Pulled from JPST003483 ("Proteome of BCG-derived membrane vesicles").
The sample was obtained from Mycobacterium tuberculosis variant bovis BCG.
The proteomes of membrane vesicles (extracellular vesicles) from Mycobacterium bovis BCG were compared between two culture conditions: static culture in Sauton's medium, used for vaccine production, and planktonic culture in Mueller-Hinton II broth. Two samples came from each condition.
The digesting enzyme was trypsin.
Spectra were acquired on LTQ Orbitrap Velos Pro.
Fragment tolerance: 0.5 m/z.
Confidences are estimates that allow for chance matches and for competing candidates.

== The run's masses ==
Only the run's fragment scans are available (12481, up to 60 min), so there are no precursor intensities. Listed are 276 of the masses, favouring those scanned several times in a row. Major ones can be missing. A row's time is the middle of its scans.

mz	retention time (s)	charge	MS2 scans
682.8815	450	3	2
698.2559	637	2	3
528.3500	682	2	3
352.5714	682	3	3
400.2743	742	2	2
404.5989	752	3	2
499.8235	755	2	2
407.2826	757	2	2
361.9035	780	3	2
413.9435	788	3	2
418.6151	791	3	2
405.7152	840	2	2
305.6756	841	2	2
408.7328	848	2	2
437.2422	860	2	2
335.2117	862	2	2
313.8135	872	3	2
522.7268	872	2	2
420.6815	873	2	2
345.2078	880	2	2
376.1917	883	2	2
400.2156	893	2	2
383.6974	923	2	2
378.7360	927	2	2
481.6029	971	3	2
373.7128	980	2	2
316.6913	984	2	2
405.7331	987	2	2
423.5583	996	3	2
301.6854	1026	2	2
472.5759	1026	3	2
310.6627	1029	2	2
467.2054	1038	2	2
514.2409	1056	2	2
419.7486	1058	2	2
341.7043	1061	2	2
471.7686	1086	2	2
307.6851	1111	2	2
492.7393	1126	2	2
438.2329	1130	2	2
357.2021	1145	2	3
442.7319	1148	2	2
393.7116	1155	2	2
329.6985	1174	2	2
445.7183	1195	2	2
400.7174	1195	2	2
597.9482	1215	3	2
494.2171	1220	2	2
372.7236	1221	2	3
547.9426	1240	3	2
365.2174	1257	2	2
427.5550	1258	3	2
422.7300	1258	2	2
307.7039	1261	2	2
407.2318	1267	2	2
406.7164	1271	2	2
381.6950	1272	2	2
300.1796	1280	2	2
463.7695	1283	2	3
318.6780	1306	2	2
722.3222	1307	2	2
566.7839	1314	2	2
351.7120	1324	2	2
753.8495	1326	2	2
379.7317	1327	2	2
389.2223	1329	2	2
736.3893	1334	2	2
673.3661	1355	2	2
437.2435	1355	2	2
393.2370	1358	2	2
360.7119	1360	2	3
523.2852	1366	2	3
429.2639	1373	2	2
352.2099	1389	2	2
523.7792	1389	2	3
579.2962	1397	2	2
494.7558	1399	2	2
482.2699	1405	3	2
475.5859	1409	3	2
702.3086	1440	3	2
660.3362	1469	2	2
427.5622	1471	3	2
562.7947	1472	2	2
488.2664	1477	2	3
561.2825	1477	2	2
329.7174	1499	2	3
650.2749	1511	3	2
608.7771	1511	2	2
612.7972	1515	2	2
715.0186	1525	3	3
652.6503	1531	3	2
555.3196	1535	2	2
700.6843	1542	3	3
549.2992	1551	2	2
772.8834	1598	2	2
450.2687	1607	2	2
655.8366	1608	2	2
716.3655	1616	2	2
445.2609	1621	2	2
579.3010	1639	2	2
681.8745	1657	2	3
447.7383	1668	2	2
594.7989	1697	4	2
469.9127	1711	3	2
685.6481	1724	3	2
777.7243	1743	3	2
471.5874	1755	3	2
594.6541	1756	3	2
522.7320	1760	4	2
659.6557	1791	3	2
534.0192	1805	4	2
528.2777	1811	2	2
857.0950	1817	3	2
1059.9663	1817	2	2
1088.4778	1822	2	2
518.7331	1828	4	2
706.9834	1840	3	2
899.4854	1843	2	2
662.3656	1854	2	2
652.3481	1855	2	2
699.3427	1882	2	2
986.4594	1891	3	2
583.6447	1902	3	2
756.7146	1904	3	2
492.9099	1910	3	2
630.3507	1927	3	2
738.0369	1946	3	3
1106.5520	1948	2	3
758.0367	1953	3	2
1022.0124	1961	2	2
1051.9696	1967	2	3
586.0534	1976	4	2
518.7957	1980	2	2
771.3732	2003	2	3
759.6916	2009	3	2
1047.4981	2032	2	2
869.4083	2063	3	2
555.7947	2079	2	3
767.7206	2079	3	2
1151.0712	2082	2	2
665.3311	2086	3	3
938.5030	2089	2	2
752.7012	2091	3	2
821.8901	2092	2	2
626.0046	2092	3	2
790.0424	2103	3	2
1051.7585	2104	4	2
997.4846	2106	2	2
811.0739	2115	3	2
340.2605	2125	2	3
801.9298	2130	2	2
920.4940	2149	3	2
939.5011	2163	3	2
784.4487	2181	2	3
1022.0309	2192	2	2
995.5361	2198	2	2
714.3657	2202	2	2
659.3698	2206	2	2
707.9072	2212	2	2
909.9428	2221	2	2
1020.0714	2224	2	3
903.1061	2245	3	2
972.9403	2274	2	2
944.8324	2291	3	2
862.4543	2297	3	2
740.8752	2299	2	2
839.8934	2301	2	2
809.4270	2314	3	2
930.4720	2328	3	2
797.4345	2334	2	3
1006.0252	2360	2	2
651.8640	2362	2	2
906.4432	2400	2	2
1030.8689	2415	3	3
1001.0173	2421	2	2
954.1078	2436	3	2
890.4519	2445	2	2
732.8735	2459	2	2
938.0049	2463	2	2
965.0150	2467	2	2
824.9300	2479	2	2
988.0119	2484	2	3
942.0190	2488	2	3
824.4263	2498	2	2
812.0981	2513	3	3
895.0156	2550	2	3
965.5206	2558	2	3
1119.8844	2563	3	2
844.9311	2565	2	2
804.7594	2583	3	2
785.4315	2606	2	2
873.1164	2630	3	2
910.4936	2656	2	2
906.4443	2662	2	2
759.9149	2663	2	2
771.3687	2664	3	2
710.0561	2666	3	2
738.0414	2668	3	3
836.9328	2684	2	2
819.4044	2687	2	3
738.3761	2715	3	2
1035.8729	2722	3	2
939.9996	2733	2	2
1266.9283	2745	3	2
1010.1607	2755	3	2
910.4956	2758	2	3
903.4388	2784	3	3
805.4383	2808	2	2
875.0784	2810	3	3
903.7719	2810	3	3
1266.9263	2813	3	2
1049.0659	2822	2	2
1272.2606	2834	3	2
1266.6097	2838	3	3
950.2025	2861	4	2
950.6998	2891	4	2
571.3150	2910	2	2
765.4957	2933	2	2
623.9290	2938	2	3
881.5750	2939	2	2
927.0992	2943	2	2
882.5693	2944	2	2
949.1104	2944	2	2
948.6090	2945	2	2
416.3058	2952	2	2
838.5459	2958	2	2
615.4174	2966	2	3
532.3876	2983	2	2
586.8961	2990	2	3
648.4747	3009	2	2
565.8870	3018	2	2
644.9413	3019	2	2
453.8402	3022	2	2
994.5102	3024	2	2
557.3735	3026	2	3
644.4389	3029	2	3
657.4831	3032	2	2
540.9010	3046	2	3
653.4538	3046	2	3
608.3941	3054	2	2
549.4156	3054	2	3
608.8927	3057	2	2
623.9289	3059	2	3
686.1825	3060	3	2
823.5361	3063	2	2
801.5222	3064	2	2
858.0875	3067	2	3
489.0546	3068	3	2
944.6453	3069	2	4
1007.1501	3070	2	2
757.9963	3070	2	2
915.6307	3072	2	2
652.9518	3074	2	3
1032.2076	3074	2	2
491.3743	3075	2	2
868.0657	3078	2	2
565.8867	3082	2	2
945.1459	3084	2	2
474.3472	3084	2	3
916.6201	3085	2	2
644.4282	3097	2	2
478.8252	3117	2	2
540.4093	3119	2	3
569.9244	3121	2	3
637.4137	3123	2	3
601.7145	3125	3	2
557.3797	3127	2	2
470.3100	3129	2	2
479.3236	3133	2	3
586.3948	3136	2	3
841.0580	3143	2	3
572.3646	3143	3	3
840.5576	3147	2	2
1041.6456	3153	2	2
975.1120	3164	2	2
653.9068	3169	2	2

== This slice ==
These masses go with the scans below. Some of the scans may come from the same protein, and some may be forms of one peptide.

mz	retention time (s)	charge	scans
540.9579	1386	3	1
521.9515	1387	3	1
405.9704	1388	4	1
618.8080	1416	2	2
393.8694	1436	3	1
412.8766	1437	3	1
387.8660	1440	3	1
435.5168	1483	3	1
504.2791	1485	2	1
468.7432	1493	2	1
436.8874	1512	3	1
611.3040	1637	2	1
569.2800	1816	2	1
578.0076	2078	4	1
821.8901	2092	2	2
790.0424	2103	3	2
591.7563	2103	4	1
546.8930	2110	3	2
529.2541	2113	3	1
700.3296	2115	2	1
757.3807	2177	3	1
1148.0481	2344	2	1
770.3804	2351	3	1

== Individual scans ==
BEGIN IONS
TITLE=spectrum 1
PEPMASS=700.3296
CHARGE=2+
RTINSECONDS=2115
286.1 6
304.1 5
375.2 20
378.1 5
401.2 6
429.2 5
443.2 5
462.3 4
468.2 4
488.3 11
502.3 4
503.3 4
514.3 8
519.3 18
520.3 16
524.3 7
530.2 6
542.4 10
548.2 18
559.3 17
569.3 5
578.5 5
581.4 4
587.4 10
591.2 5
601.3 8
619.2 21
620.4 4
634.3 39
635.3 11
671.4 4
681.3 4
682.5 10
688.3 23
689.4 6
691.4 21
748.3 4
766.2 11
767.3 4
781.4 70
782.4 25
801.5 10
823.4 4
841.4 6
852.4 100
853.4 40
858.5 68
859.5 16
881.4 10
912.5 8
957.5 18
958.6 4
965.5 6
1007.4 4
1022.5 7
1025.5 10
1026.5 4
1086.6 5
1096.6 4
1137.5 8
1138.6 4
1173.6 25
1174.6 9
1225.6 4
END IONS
Assigned peaks: 375.2 (y3) | 462.3 (y4) | 519.3 (y5) | 634.3 (y6) | 781.4 (y7) | 852.4 (y8) | 965.5 (y9) | 1022.5 (y10) | 1137.5 (y11) | 569.3 (y11++) | 378.1 (b3) | 548.2 (b5) | 619.2 (b6) | 766.2 (b7) | 881.4 (b8) | 1025.5 (b10) | 1225.6 (b12) | 502.3 (y5-NH3) | 530.2 (b5-H2O) | 601.3 (b6-H2O) | 748.3 (b7-H2O) | 1007.4 (b10-H2O) | 591.2 (a6) | 691.4 (precursor-H2O++) | 620.4 (b6 isotope) | 635.3 (y6 isotope) | 767.3 (b7 isotope) | 782.4 (y7 isotope) | 853.4 (y8 isotope) | 1026.5 (b10 isotope) | 1138.6 (y11 isotope)
Likeliest peptide: FDDGLAFDGSSIR
How sure: 99%
Protein: Glutamine synthetase (glnA1, P9WN39)

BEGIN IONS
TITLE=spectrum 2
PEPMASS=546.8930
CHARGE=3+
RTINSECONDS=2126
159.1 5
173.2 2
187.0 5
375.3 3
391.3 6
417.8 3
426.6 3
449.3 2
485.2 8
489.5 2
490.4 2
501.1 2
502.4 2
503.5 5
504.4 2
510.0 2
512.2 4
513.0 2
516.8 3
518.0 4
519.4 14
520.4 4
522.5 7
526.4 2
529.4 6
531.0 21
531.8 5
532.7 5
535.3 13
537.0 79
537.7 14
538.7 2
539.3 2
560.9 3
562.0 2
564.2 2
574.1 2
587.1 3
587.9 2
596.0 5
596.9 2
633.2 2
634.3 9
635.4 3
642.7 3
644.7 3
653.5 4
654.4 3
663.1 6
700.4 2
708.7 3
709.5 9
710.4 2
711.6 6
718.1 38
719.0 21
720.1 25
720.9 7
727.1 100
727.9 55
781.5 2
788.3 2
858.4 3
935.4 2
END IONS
Assigned peaks: none made
Likeliest peptide: unassigned

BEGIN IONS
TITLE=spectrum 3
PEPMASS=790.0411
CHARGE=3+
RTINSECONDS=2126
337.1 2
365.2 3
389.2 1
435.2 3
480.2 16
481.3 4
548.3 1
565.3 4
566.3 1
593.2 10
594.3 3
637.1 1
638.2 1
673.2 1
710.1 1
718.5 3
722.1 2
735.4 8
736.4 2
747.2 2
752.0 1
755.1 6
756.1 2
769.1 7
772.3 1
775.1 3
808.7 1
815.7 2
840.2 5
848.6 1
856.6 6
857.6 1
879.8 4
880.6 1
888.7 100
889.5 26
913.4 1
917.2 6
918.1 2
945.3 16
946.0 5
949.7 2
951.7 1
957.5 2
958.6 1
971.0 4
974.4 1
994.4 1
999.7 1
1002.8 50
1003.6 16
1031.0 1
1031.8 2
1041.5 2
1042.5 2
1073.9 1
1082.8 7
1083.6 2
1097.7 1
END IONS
Assigned peaks: 735.4 (y7) | 755.1 (y13++) | 840.2 (y15++) | 888.7 (y16++) | 1002.8 (y18++) | 1082.8 (y19++) | 365.2 (b2) | 593.2 (b4) | 480.2 (b3 or y4) | 945.3 (y17++ or b16++) | 594.3 (b4 isotope) | 736.4 (y7 isotope)
Likeliest peptide: (cam)-FC(cam)DLPGIM(ox)QHFTIPASAFDK
How sure: 80%
Protein: Glutamine synthetase (glnA1, P9WN39), if the peptide is right

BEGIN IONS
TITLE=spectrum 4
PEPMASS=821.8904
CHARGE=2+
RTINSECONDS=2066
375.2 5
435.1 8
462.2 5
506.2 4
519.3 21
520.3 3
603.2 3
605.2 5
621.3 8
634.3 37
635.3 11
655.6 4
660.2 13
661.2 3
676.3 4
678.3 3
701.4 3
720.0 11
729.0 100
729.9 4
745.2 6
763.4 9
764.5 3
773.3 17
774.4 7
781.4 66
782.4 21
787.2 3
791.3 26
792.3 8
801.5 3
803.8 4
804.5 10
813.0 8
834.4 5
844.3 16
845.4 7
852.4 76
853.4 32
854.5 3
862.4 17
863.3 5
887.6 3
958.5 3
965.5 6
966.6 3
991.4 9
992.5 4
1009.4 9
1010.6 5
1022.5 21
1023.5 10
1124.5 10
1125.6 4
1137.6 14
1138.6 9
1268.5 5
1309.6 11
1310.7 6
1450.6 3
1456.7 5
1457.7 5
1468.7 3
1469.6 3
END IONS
Relative to scan 1, this peptide measures about 243.12 Da heavier. The peaks in common include scan 1's y4, y5, y6, y7, y8, y9, y10 and y11. Moved by the same mass: that scan's b3 to 621.3 (b5 here), b5 to 791.3 (b7 here), b6 to 862.4 (b8 here), b7 to 1009.4 (b9 here), b8 to 1124.5 (b10 here).
Assigned peaks: 375.2 (y3) | 462.2 (y4) | 519.3 (y5) | 634.3 (y6) | 781.4 (y7) | 852.4 (y8) | 965.5 (y9) | 1022.5 (y10) | 1137.6 (y11) | 1309.6 (y12) | 1456.7 (y13) | 729.0 (y13++) | 506.2 (b4) | 621.3 (b5) | 678.3 (b6) | 791.3 (b7) | 862.4 (b8) | 1009.4 (b9) | 1124.5 (b10) | 1268.5 (b12) | 1468.7 (b14) | 720.0 (y13-H2O++) | 603.2 (b5-H2O) | 660.2 (b6-H2O) | 773.3 (b7-H2O) | 844.3 (b8-H2O) | 991.4 (b9-H2O) | 1450.6 (b14-H2O) | 763.4 (y7-H2O or a7) | 813.0 (precursor-H2O++) | 520.3 (y5 isotope) | 635.3 (y6 isotope) | 661.2 (b6-H2O isotope) | 782.4 (y7 isotope) | 792.3 (b7 isotope) | 853.4 (y8 isotope) | 863.3 (b8 isotope) | 966.6 (y9 isotope) | 1010.6 (b9 isotope) | 1023.5 (y10 isotope) | 1125.6 (b10 isotope) | 1138.6 (y11 isotope) | 1310.7 (y12 isotope) | 1457.7 (y13 isotope) | 1469.6 (b14 isotope)
Likeliest peptide: SVFD(cam)DGLAFDGSSIR
How sure: 90%
Protein: Glutamine synthetase (glnA1, P9WN39)

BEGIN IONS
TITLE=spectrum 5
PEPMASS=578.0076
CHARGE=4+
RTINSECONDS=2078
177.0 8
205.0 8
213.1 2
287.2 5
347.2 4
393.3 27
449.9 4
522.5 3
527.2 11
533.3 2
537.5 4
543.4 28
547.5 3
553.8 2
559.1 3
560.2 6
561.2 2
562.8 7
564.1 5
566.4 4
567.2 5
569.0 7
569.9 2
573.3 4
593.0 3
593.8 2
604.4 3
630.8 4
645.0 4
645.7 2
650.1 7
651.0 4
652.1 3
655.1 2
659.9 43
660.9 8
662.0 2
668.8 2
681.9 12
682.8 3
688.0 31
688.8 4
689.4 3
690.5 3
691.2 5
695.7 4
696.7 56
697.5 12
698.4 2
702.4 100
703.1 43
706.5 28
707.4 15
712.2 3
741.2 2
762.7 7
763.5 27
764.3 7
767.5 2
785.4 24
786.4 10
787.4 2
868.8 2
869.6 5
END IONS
Assigned peaks: 347.2 (y3) | 573.3 (y5) | 688.0 (y6) | 785.4 (y7) | 393.3 (y7++) | 562.8 (y10++) | 659.9 (y17+++) | 702.4 (y18+++) | 205.0 (b2) | 533.3 (b5) | 706.5 (b12++) | 177.0 (a2) | 688.8 (y6 isotope) | 786.4 (y7 isotope)
Likeliest peptide: GFQSIHESDMLLLPDPETAR and an iron(III) ion in place of three protons (+52.911 Da), position not fixed by the fragments
How sure: 90%
Protein: Glutamine synthetase (glnA1, P9WN39)

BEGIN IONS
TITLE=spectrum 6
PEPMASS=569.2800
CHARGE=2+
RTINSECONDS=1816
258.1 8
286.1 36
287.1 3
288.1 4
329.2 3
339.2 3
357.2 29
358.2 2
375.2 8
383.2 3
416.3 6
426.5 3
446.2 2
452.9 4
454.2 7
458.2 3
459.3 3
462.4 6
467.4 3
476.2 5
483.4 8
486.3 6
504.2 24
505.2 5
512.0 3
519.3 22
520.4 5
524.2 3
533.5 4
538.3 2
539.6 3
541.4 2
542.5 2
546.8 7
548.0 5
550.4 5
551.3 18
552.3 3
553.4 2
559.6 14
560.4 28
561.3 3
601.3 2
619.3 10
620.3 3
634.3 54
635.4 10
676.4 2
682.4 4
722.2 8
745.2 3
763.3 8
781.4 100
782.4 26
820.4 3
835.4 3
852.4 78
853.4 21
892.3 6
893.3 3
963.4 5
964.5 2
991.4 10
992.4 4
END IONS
Relative to scan 1, the neutral mass is about 262.10 Da lighter. Shared peaks include scan 1's y3, y4, y5, y6, y7 and y8. Moved by the same mass: scan 1's b5 to 286.1 (b3 here), b6 to 357.2 (b4 here), b7 to 504.2 (b5 here), b8 to 619.3 (b6 here), b12 to 963.4 (b10 here).
Assigned peaks: 288.1 (y2) | 375.2 (y3) | 462.4 (y4) | 519.3 (y5) | 634.3 (y6) | 781.4 (y7) | 852.4 (y8) | 483.4 (y9++) | 286.1 (b3) | 357.2 (b4) | 504.2 (b5) | 619.3 (b6) | 676.4 (b7) | 963.4 (b10) | 835.4 (y8-NH3) | 339.2 (b4-H2O) | 601.3 (b6-H2O) | 745.2 (b8-H2O) | 258.1 (a3) | 329.2 (a4) | 476.2 (a5) | 560.4 (precursor-H2O++) | 505.2 (b5 isotope) | 520.4 (y5 isotope) | 620.3 (b6 isotope) | 635.4 (y6 isotope) | 782.4 (y7 isotope) | 853.4 (y8 isotope) | 964.5 (b10 isotope)
Likeliest peptide: DGLAFDGSSIR
How sure: 99%
Protein: Glutamine synthetase (glnA1, P9WN39)

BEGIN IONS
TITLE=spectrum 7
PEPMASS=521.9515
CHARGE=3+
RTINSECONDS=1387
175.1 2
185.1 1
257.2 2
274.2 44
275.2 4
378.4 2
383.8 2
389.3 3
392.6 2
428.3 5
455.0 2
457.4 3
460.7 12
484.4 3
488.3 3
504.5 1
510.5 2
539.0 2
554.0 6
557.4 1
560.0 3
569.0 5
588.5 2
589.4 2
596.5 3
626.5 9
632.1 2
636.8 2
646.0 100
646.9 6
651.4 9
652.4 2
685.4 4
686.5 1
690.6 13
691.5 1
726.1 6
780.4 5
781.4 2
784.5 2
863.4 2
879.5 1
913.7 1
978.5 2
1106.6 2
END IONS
Assigned peaks: 175.1 (y1) | 274.2 (y2) | 389.3 (y3) | 488.3 (y4) | 651.4 (y5) | 780.4 (y6) | 879.5 (y7) | 569.0 (y9++) | 626.5 (y10++) | 690.6 (y11++) | 460.7 (y11+++) | 726.1 (y12++) | 185.1 (b2) | 428.3 (b4) | 685.4 (b6) | 784.5 (b7) | 457.4 (b8++) | 539.0 (b9++) | 588.5 (b10++) | 646.0 (b11++) | 257.2 (y2-NH3) | 636.8 (b11-H2O++) | 652.4 (y5 isotope) | 686.5 (b6 isotope) | 781.4 (y6 isotope)
Likeliest peptide: LAKDEKVEYVDVR
How sure: 99%
Protein: Glutamine synthetase (glnA1, P9WN39)

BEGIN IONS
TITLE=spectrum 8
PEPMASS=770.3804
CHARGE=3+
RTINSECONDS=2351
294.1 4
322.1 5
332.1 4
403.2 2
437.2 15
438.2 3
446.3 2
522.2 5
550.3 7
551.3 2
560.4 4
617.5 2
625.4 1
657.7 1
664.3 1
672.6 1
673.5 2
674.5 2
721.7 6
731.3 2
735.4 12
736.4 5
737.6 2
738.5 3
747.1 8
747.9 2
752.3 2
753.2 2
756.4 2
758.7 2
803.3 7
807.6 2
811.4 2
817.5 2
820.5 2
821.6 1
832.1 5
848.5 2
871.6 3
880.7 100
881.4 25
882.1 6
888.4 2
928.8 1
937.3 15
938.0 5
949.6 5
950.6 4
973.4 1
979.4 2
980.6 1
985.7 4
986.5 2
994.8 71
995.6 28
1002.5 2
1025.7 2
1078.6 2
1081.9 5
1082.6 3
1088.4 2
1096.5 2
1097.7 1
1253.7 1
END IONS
Assigned peaks: 735.4 (y7) | 848.5 (y8) | 949.6 (y9) | 1096.5 (y10) | 747.1 (y13++) | 832.1 (y15++) | 880.7 (y16++) | 937.3 (y17++) | 994.8 (y18++) | 322.1 (b2) | 437.2 (b3) | 294.1 (a2) | 522.2 (a4) | 438.2 (b3 isotope) | 736.4 (y7 isotope) | 950.6 (y9 isotope) | 1097.7 (y10 isotope)
Likeliest peptide: FC(pam)DLPGIMQHFTIPASAFDK
How sure: 70%
Protein: Glutamine synthetase (glnA1, P9WN39), if the peptide is right

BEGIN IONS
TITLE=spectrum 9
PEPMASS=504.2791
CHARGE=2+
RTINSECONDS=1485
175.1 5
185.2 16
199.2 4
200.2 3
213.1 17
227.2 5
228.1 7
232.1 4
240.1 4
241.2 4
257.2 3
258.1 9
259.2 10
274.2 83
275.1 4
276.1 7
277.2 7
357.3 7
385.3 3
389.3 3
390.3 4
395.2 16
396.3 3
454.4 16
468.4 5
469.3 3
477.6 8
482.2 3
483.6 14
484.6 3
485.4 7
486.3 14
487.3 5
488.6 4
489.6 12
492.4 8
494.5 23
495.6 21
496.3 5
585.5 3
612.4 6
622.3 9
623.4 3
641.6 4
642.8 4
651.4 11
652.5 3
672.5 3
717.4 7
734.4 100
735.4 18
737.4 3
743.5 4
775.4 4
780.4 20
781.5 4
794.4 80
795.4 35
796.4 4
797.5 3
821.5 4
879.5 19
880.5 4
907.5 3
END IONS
Relative to scan 7, the neutral mass is about 556.29 Da lighter. Shared peaks include scan 7's y1, y2, y3, y5, y6 and y7. Shifted by that mass: that scan's b7 to 228.1 (b2 here).
Assigned peaks: 175.1 (y1) | 274.2 (y2) | 389.3 (y3) | 651.4 (y5) | 780.4 (y6) | 879.5 (y7) | 228.1 (b2) | 357.3 (b3) | 734.4 (b6) | 257.2 (y2-NH3) | 717.4 (b6-NH3) | 652.5 (y5 isotope) | 735.4 (b6 isotope) | 781.5 (y6 isotope) | 880.5 (y7 isotope)
Likeliest peptide: KVEYVDVR
How sure: 99%
Protein: Glutamine synthetase (glnA1, P9WN39)

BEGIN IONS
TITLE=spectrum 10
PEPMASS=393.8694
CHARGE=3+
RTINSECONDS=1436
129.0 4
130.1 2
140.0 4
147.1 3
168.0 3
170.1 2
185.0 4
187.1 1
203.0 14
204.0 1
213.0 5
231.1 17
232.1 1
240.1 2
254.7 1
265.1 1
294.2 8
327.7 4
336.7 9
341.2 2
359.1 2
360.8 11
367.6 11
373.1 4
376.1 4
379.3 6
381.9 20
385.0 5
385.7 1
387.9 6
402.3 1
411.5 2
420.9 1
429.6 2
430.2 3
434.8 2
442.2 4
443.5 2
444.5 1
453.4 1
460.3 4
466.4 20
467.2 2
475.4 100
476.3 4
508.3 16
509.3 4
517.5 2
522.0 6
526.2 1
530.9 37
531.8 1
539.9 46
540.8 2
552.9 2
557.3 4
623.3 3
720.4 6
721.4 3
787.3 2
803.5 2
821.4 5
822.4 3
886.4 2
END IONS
Assigned peaks: 147.1 (y1) | 294.2 (y2) | 508.3 (y4) | 623.3 (y5) | 720.4 (y6) | 360.8 (y6++) | 821.4 (y7) | 475.4 (y8++) | 539.9 (y9++) | 231.1 (b2) | 460.3 (b4) | 557.3 (b5) | 336.7 (b6++) | 787.3 (b7) | 886.4 (b8) | 517.5 (b9++) | 466.4 (y8-H2O++) | 530.9 (y9-H2O++) | 213.0 (b2-H2O) | 442.2 (b4-H2O) | 327.7 (b6-H2O++) | 203.0 (a2) | 509.3 (y4 isotope) | 721.4 (y6 isotope) | 822.4 (y7 isotope)
Likeliest peptide: TEKTPDDVFK
How sure: 99%
Protein: Glutamine synthetase (glnA1, P9WN39)

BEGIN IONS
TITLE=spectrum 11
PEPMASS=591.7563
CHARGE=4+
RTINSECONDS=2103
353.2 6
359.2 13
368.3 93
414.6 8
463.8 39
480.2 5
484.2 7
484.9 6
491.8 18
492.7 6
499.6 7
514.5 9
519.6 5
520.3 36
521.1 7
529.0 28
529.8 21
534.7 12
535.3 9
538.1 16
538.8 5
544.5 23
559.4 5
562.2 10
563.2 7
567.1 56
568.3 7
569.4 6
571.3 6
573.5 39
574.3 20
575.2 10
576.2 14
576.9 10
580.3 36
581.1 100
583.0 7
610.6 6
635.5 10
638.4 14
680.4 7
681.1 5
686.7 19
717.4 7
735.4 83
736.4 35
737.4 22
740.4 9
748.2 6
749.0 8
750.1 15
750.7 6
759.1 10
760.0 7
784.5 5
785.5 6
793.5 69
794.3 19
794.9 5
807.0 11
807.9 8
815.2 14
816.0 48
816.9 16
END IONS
Assigned peaks: none made
Likeliest peptide: not identified

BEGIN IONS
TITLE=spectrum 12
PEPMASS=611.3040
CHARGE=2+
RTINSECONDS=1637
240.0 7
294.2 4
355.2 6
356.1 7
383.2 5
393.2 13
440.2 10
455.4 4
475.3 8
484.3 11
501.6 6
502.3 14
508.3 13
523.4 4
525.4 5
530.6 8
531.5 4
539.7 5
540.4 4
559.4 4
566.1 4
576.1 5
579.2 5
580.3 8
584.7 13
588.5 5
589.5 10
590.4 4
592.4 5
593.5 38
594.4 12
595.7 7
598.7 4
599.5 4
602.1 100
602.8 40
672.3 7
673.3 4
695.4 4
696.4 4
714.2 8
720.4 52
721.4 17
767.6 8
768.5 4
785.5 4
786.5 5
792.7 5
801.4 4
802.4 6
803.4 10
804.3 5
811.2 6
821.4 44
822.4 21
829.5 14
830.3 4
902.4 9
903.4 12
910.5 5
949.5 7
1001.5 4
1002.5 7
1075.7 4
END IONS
Compared with scan 10, this peptide measures about 42.01 Da heavier. Recurring here: scan 10's y2, y4, y6, y7 and y8++. Moved by the same mass: that scan's b4 to 502.3, b7 to 829.5.
Assigned peaks: 294.2 (y2) | 393.2 (y3) | 508.3 (y4) | 720.4 (y6) | 821.4 (y7) | 949.5 (y8) | 475.3 (y8++) | 502.3 (b4) | 714.2 (b6) | 829.5 (b7) | 803.4 (y7-H2O) | 383.2 (b3-H2O) | 484.3 (b4-H2O) | 801.4 (a7) | 602.1 (precursor-H2O++) | 721.4 (y6 isotope) | 822.4 (y7 isotope) | 830.3 (b7 isotope)
Likeliest peptide: (ac)-TEKTPDDVFK
How sure: 99%
Protein: Glutamine synthetase (glnA1, P9WN39)

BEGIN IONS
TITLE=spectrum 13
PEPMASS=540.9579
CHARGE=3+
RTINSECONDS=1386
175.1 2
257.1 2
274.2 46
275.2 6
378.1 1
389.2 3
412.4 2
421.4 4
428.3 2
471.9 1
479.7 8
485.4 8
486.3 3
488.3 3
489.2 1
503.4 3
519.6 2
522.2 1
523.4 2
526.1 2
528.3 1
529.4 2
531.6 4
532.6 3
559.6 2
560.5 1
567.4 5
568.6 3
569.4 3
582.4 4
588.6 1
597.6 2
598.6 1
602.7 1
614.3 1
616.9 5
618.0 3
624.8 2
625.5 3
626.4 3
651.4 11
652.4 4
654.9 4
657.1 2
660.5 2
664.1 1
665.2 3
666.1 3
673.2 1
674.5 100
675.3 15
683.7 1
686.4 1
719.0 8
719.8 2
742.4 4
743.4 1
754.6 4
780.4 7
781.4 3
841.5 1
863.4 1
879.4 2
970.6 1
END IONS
Assigned peaks: 175.1 (y1) | 274.2 (y2) | 389.2 (y3) | 488.3 (y4) | 651.4 (y5) | 780.4 (y6) | 879.4 (y7) | 654.9 (y10++) | 719.0 (y11++) | 479.7 (y11+++) | 754.6 (y12++) | 742.4 (b6) | 841.5 (b7) | 421.4 (b7++) | 485.4 (b8++) | 567.4 (b9++) | 616.9 (b10++) | 674.5 (b11++) | 257.1 (y2-NH3) | 489.2 (y4 isotope) | 652.4 (y5 isotope) | 743.4 (b6 isotope) | 781.4 (y6 isotope)
Likeliest peptide: LAKDE(cam)KVEYVDVR
How sure: 25%
Alternatives: LAKDEK(cam)VEYVDVR (20%); LAK(cam)DEKVEYVDVR (15%); LAKD(cam)EKVEYVDVR (10%)
Protein: Glutamine synthetase (glnA1, P9WN39), if the peptide is right

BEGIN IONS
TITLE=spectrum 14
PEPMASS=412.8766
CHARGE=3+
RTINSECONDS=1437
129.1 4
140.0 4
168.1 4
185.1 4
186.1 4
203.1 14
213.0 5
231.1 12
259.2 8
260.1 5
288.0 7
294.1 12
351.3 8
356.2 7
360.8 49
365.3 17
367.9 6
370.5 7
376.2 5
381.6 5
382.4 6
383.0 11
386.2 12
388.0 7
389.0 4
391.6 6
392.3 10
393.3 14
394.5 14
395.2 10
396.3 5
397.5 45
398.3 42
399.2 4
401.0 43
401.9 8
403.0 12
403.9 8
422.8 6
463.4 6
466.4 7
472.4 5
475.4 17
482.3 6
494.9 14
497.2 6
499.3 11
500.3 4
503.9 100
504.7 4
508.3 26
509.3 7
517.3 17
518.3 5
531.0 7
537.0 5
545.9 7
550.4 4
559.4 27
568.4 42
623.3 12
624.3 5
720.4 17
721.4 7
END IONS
Against scan 10, the neutral mass is about 57.02 Da heavier. The peaks in common include scan 10's b2, y2, y4, y5, y6 and y6++. Shifted by that mass, divided by the ion's charge: scan 10's b4 to 517.3, b6++ to 365.3, b9++ to 545.9, y8++ to 503.9, y9++ to 568.4.
Assigned peaks: 294.1 (y2) | 393.3 (y3) | 508.3 (y4) | 623.3 (y5) | 720.4 (y6) | 360.8 (y6++) | 503.9 (y8++) | 568.4 (y9++) | 231.1 (b2) | 517.3 (b4) | 365.3 (b6++) | 422.8 (b7++) | 472.4 (b8++) | 545.9 (b9++) | 129.1 (y1-H2O) | 376.2 (y3-NH3) | 494.9 (y8-H2O++) | 559.4 (y9-H2O++) | 213.0 (b2-H2O) | 499.3 (b4-H2O) | 203.1 (a2) | 509.3 (y4 isotope) | 518.3 (b4 isotope) | 624.3 (y5 isotope) | 721.4 (y6 isotope)
Likeliest peptide: TEK(cam)TPDDVFK
How sure: 65%
Alternatives: TE(cam)KTPDDVFK (5%)
Protein: Glutamine synthetase (glnA1, P9WN39), if the peptide is right

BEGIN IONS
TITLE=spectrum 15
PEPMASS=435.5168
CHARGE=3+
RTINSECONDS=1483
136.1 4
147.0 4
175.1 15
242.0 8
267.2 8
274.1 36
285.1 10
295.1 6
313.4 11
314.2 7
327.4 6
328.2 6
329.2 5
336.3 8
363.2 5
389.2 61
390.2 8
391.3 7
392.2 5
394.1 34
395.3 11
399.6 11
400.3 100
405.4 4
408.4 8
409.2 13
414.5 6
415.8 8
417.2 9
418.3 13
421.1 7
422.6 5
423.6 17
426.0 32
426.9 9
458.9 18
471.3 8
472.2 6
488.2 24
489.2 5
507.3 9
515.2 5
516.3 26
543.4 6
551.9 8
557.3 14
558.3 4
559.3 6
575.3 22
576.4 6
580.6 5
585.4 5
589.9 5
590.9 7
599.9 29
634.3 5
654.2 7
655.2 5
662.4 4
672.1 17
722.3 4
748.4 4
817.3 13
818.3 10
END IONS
Relative to scan 7, this peptide measures about 259.30 Da lighter. Shared peaks include that scan's y1, y2, y3 and y4. Moved by the same mass, divided by the ion's charge: scan 7's b6 to 426.0 (b3 here), b9++ to 409.2 (b6++ here), b10++ to 458.9 (b7++ here), b11++ to 516.3 (b8++ here).
Assigned peaks: 175.1 (y1) | 274.1 (y2) | 389.2 (y3) | 488.2 (y4) | 426.0 (b3) | 654.2 (b5) | 817.3 (b6) | 409.2 (b6++) | 458.9 (b7++) | 516.3 (b8++) | 471.3 (y4-NH3) | 634.3 (y5-NH3) | 400.3 (b6-H2O++) | 507.3 (b8-H2O++) | 136.1 (imm. Y) | 390.2 (y3 isotope) | 426.9 (b3 isotope) | 489.2 (y4 isotope)
Likeliest peptide: DEKVEYVDVR with an iron(III) ion in place of three protons (+52.911 Da); the site is not settled
How sure: 90%
Protein: Glutamine synthetase (glnA1, P9WN39)

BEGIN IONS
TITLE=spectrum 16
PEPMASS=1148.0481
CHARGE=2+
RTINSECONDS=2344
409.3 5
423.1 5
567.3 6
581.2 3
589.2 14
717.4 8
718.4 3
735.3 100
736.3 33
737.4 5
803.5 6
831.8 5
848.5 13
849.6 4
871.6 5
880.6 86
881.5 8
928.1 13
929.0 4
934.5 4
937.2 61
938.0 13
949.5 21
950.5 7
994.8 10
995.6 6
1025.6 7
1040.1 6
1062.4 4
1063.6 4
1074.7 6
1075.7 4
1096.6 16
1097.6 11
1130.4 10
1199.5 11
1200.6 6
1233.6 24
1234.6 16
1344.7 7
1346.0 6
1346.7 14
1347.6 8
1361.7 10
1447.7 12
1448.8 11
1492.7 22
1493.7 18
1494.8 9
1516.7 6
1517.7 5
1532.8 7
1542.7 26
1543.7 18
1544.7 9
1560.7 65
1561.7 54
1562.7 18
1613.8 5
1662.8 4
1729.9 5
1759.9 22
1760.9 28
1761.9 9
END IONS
Assigned peaks: 409.3 (y3) | 567.3 (y5) | 735.3 (y7) | 848.5 (y8) | 949.5 (y9) | 1096.6 (y10) | 1233.6 (y11) | 1361.7 (y12) | 1492.7 (y13) | 1662.8 (y15) | 1759.9 (y16) | 880.6 (y16++) | 937.2 (y17++) | 994.8 (y18++) | 1074.7 (y19++) | 423.1 (b3) | 934.5 (b8) | 1062.4 (b9) | 1199.5 (b10) | 1447.7 (b12) | 1560.7 (b13) | 717.4 (y7-H2O) | 1344.7 (y12-NH3) | 871.6 (y16-H2O++) | 928.1 (y17-H2O++) | 1542.7 (b13-H2O) | 1532.8 (a13) | 736.3 (y7 isotope) | 849.6 (y8 isotope) | 950.5 (y9 isotope) | 1097.6 (y10 isotope) | 1200.6 (b10 isotope) | 1234.6 (y11 isotope) | 1448.8 (b12 isotope) | 1493.7 (y13 isotope) | 1543.7 (b13-H2O isotope) | 1561.7 (b13 isotope) | 1760.9 (y16 isotope)
Likeliest peptide: FC(cam)DLPGIMQHFTIPASAFDK
How sure: 99%
Protein: Glutamine synthetase (glnA1, P9WN39)

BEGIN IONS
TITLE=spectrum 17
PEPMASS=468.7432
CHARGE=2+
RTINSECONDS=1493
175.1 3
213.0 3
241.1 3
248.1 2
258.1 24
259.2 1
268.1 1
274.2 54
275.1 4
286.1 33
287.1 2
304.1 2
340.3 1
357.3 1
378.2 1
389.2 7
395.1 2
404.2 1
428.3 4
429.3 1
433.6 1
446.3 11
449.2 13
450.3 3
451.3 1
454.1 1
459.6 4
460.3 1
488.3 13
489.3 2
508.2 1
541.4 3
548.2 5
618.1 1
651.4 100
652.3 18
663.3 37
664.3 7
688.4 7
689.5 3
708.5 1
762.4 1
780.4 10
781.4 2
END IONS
Compared with scan 9, this peptide measures about 71.07 Da lighter. Shared peaks include that scan's y1, y2, y3, y5 and y6. Shifted by that mass: that scan's b3 to 286.1 (b2 here), b6 to 663.3 (b5 here).
Assigned peaks: 175.1 (y1) | 274.2 (y2) | 389.2 (y3) | 488.3 (y4) | 651.4 (y5) | 780.4 (y6) | 286.1 (b2) | 449.2 (b3) | 548.2 (b4) | 663.3 (b5) | 258.1 (a2) | 450.3 (b3 isotope) | 489.3 (y4 isotope) | 652.3 (y5 isotope) | 664.3 (b5 isotope) | 781.4 (y6 isotope)
Likeliest peptide: (cam)-VEYVDVR
How sure: 90%
Protein: Glutamine synthetase (glnA1, P9WN39)

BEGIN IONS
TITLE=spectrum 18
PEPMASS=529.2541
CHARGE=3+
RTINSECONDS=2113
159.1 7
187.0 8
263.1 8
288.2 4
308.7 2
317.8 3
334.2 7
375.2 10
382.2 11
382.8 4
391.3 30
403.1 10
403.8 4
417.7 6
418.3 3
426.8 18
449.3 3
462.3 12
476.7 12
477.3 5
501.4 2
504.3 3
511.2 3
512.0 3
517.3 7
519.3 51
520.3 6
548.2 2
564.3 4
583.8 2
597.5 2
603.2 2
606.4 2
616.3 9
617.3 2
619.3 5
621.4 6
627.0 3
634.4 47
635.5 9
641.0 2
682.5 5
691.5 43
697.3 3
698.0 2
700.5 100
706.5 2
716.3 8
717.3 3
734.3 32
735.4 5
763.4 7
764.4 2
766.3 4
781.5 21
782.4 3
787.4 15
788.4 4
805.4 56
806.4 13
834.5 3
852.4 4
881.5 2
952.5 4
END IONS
Compared with scan 4, this peptide measures about 57.03 Da lighter. Recurring here: scan 4's y3, y4, y5, y6, y7 and y8. Shifted by that mass: scan 4's b4 to 449.3, b5 to 564.3, b6 to 621.4, b7 to 734.3, b8 to 805.4.
Assigned peaks: 288.2 (y2) | 375.2 (y3) | 462.3 (y4) | 519.3 (y5) | 634.4 (y6) | 781.5 (y7) | 391.3 (y7++) | 852.4 (y8) | 426.8 (y8++) | 700.5 (y13++) | 187.0 (b2) | 334.2 (b3) | 449.3 (b4) | 564.3 (b5) | 621.4 (b6) | 734.3 (b7) | 805.4 (b8) | 403.1 (b8++) | 952.5 (b9) | 476.7 (b9++) | 606.4 (b12++) | 616.3 (y6-H2O) | 763.4 (y7-H2O) | 382.2 (y7-H2O++) | 691.5 (y13-H2O++) | 603.2 (b6-H2O) | 716.3 (b7-H2O) | 787.4 (b8-H2O) | 159.1 (a2) | 520.3 (y5 isotope) | 635.5 (y6 isotope) | 717.3 (b7-H2O isotope) | 735.4 (b7 isotope) | 764.4 (y7-H2O isotope) | 782.4 (y7 isotope) | 788.4 (b8-H2O isotope) | 806.4 (b8 isotope)
Likeliest peptide: SVFDDGLAFDGSSIR
How sure: 99%
Protein: Glutamine synthetase (glnA1, P9WN39)

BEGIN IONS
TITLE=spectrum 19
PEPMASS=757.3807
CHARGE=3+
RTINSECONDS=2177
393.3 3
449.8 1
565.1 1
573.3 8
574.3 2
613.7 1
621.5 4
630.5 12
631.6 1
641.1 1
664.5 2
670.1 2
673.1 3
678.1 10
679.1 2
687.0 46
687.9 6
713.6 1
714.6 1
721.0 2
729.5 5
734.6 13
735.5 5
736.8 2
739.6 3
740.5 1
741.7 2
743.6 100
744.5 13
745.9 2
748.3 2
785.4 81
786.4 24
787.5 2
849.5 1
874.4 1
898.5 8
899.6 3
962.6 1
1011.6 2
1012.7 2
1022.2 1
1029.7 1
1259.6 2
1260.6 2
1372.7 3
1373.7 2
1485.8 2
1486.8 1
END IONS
Assigned peaks: 573.3 (y5) | 785.4 (y7) | 393.3 (y7++) | 898.5 (y8) | 729.5 (y13++) | 1259.6 (b11) | 630.5 (b11++) | 1372.7 (b12) | 687.0 (b12++) | 1485.8 (b13) | 743.6 (b13++) | 621.5 (b11-H2O++) | 678.1 (b12-H2O++) | 734.6 (b13-H2O++) | 574.3 (y5 isotope) | 786.4 (y7 isotope) | 899.6 (y8 isotope) | 1260.6 (b11 isotope) | 1373.7 (b12 isotope) | 1486.8 (b13 isotope)
Likeliest peptide: GFQSIHE(me)SDMLLLPDPETAR
How sure: 30%
Alternatives: GFQSIHESD(me)MLLLPDPETAR (5%)
Protein: Glutamine synthetase (glnA1, P9WN39), if the peptide is right

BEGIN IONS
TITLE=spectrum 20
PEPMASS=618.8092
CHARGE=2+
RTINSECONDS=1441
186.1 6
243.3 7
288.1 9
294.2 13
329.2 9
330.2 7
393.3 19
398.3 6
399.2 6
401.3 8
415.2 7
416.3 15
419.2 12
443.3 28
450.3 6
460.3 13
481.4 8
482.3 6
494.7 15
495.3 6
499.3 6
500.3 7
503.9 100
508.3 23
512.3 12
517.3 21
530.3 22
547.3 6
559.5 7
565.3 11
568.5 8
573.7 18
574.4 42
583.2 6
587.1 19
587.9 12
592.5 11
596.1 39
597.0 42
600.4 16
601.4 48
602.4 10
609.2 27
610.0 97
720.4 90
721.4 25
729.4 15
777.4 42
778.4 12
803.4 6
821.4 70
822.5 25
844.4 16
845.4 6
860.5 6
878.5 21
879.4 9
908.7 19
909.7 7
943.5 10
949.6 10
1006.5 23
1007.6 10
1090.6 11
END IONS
Assigned peaks: 294.2 (y2) | 393.3 (y3) | 508.3 (y4) | 720.4 (y6) | 821.4 (y7) | 1006.5 (y8) | 503.9 (y8++) | 568.5 (y9++) | 416.3 (b3) | 517.3 (b4) | 729.4 (b6) | 844.4 (b7) | 943.5 (b8) | 1090.6 (b9) | 803.4 (y7-H2O) | 559.5 (y9-H2O++) | 398.3 (b3-H2O) | 499.3 (b4-H2O) | 500.3 (b4-NH3) | 610.0 (precursor-H2O++) | 721.4 (y6 isotope) | 822.5 (y7 isotope) | 845.4 (b7 isotope) | 1007.6 (y8 isotope)
Likeliest peptide: TEK(cam)TPDDVFK
How sure: 45%
Alternatives: (cam)-TEKTPDDVFK (20%); TE(cam)KTPDDVFK (5%)
Protein: Glutamine synthetase (glnA1, P9WN39), if the peptide is right

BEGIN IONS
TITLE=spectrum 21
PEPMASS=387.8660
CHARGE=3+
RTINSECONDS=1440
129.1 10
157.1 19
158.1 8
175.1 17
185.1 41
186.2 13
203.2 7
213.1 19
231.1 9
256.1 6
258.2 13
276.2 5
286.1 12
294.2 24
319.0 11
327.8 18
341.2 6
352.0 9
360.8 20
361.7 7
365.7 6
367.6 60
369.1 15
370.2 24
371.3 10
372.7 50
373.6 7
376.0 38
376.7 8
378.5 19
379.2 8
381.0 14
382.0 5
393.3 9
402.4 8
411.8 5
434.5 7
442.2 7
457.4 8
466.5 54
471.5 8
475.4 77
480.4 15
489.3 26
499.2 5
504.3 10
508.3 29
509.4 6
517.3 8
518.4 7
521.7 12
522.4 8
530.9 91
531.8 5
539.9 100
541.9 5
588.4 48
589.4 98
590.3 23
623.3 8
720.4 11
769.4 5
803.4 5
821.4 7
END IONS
Assigned peaks: none made
Likeliest peptide: none found

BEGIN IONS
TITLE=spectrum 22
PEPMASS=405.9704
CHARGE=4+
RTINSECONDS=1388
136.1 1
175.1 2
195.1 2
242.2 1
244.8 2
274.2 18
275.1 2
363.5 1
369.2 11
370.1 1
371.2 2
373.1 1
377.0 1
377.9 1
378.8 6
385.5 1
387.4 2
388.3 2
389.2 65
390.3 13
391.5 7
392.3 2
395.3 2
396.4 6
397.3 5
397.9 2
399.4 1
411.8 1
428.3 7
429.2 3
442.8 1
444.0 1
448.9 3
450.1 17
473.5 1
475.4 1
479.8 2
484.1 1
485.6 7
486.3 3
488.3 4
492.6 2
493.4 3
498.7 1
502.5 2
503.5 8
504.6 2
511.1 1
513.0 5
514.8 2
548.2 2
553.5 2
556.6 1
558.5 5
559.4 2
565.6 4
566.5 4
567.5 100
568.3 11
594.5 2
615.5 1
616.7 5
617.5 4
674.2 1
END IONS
Compared with scan 7, the neutral mass is about 57.02 Da heavier. The peaks in common include scan 7's y1, y2, y3 and y4. Moved by the same mass, divided by the ion's charge: that scan's b9++ to 567.5.
Assigned peaks: 175.1 (y1) | 274.2 (y2) | 389.2 (y3) | 488.3 (y4) | 567.5 (b9++) | 450.1 (b11+++) | 390.3 (y3 isotope)
Likeliest peptide: (cam)-LAKDEKVEYVDVR
How sure: 55%
Alternatives: LAKDE(cam)KVEYVDVR (5%)
Protein: Glutamine synthetase (glnA1, P9WN39), if the peptide is right

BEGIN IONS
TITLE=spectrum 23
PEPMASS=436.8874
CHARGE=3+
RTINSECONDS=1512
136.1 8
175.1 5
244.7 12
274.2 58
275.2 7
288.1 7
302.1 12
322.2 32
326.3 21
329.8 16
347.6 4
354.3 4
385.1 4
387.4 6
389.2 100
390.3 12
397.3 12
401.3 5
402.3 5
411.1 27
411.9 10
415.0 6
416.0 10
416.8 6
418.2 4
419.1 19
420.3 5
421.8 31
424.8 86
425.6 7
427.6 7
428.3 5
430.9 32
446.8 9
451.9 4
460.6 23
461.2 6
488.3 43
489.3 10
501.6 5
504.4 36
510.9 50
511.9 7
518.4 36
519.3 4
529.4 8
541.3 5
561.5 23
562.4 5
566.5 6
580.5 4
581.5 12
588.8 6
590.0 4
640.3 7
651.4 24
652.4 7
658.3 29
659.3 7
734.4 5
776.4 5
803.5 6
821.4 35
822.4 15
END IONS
Relative to scan 15, this peptide measures about 4.11 Da heavier. Recurring here: that scan's y1, y2, y3 and y4. Shifted by that mass, divided by the ion's charge: that scan's b5 to 658.3, b6 to 821.4, b6++ to 411.1, b7++ to 460.6, b8++ to 518.4.
Assigned peaks: 175.1 (y1) | 274.2 (y2) | 389.2 (y3) | 488.3 (y4) | 244.7 (y4++) | 651.4 (y5) | 326.3 (y5++) | 504.4 (y8++) | 302.1 (b2) | 529.4 (b4) | 658.3 (b5) | 329.8 (b5++) | 821.4 (b6) | 411.1 (b6++) | 460.6 (b7++) | 518.4 (b8++) | 640.3 (b5-H2O) | 430.9 (precursor-H2O+++) | 136.1 (imm. Y) | 390.3 (y3 isotope) | 489.3 (y4 isotope) | 652.4 (y5 isotope) | 659.3 (b5 isotope) | 822.4 (b6 isotope)
Likeliest peptide: (cam)-DEKVEYVDVR
How sure: 60%
Alternatives: DE(cam)KVEYVDVR (10%); D(cam)EKVEYVDVR (5%)
Protein: Glutamine synthetase (glnA1, P9WN39), if the peptide is right

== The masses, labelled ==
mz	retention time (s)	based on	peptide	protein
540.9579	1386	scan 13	LAKDE(cam)KVEYVDVR (only a guess)	glnA1, if the peptide is right
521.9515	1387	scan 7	LAKDEKVEYVDVR	glnA1
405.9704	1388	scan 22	(cam)-LAKDEKVEYVDVR (uncertain)	glnA1, if the peptide is right
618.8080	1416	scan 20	TEK(cam)TPDDVFK (only a guess)	glnA1, if the peptide is right
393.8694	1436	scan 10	TEKTPDDVFK	glnA1
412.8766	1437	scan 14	TEK(cam)TPDDVFK (uncertain)	glnA1, if the peptide is right
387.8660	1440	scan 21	unlabelled	-
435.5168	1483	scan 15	DEKVEYVDVR with an iron(III) ion in place of three protons (+52.911 Da); the site is not settled	glnA1
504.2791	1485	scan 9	KVEYVDVR	glnA1
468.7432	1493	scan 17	(cam)-VEYVDVR	glnA1
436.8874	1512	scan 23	(cam)-DEKVEYVDVR (uncertain)	glnA1, if the peptide is right
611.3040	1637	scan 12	(ac)-TEKTPDDVFK	glnA1
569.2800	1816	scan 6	DGLAFDGSSIR	glnA1
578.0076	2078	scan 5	GFQSIHESDMLLLPDPETAR with an iron(III) ion in place of three protons (+52.911 Da); the site is not settled	glnA1
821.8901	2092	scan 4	SVFD(cam)DGLAFDGSSIR	glnA1
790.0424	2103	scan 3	(cam)-FC(cam)DLPGIM(ox)QHFTIPASAFDK (uncertain)	glnA1, if the peptide is right
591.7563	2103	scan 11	unlabelled	-
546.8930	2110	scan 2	unlabelled	-
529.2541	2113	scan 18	SVFDDGLAFDGSSIR	glnA1
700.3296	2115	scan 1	FDDGLAFDGSSIR	glnA1
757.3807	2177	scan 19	GFQSIHE(me)SDMLLLPDPETAR (only a guess)	glnA1, if the peptide is right
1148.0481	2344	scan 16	FC(cam)DLPGIMQHFTIPASAFDK	glnA1
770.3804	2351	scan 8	FC(pam)DLPGIMQHFTIPASAFDK (uncertain)	glnA1, if the peptide is right

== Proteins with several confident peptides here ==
- Scans 1, 4, 5, 6, 7, 9, 10, 12, 15, 16, 17 and 18: 10 peptides of Glutamine synthetase (glnA1, P9WN39). These scans cover residues 2-79 of its 478 residues. Scans 3, 8, 13, 14, 19, 20, 22 and 23 may belong here too.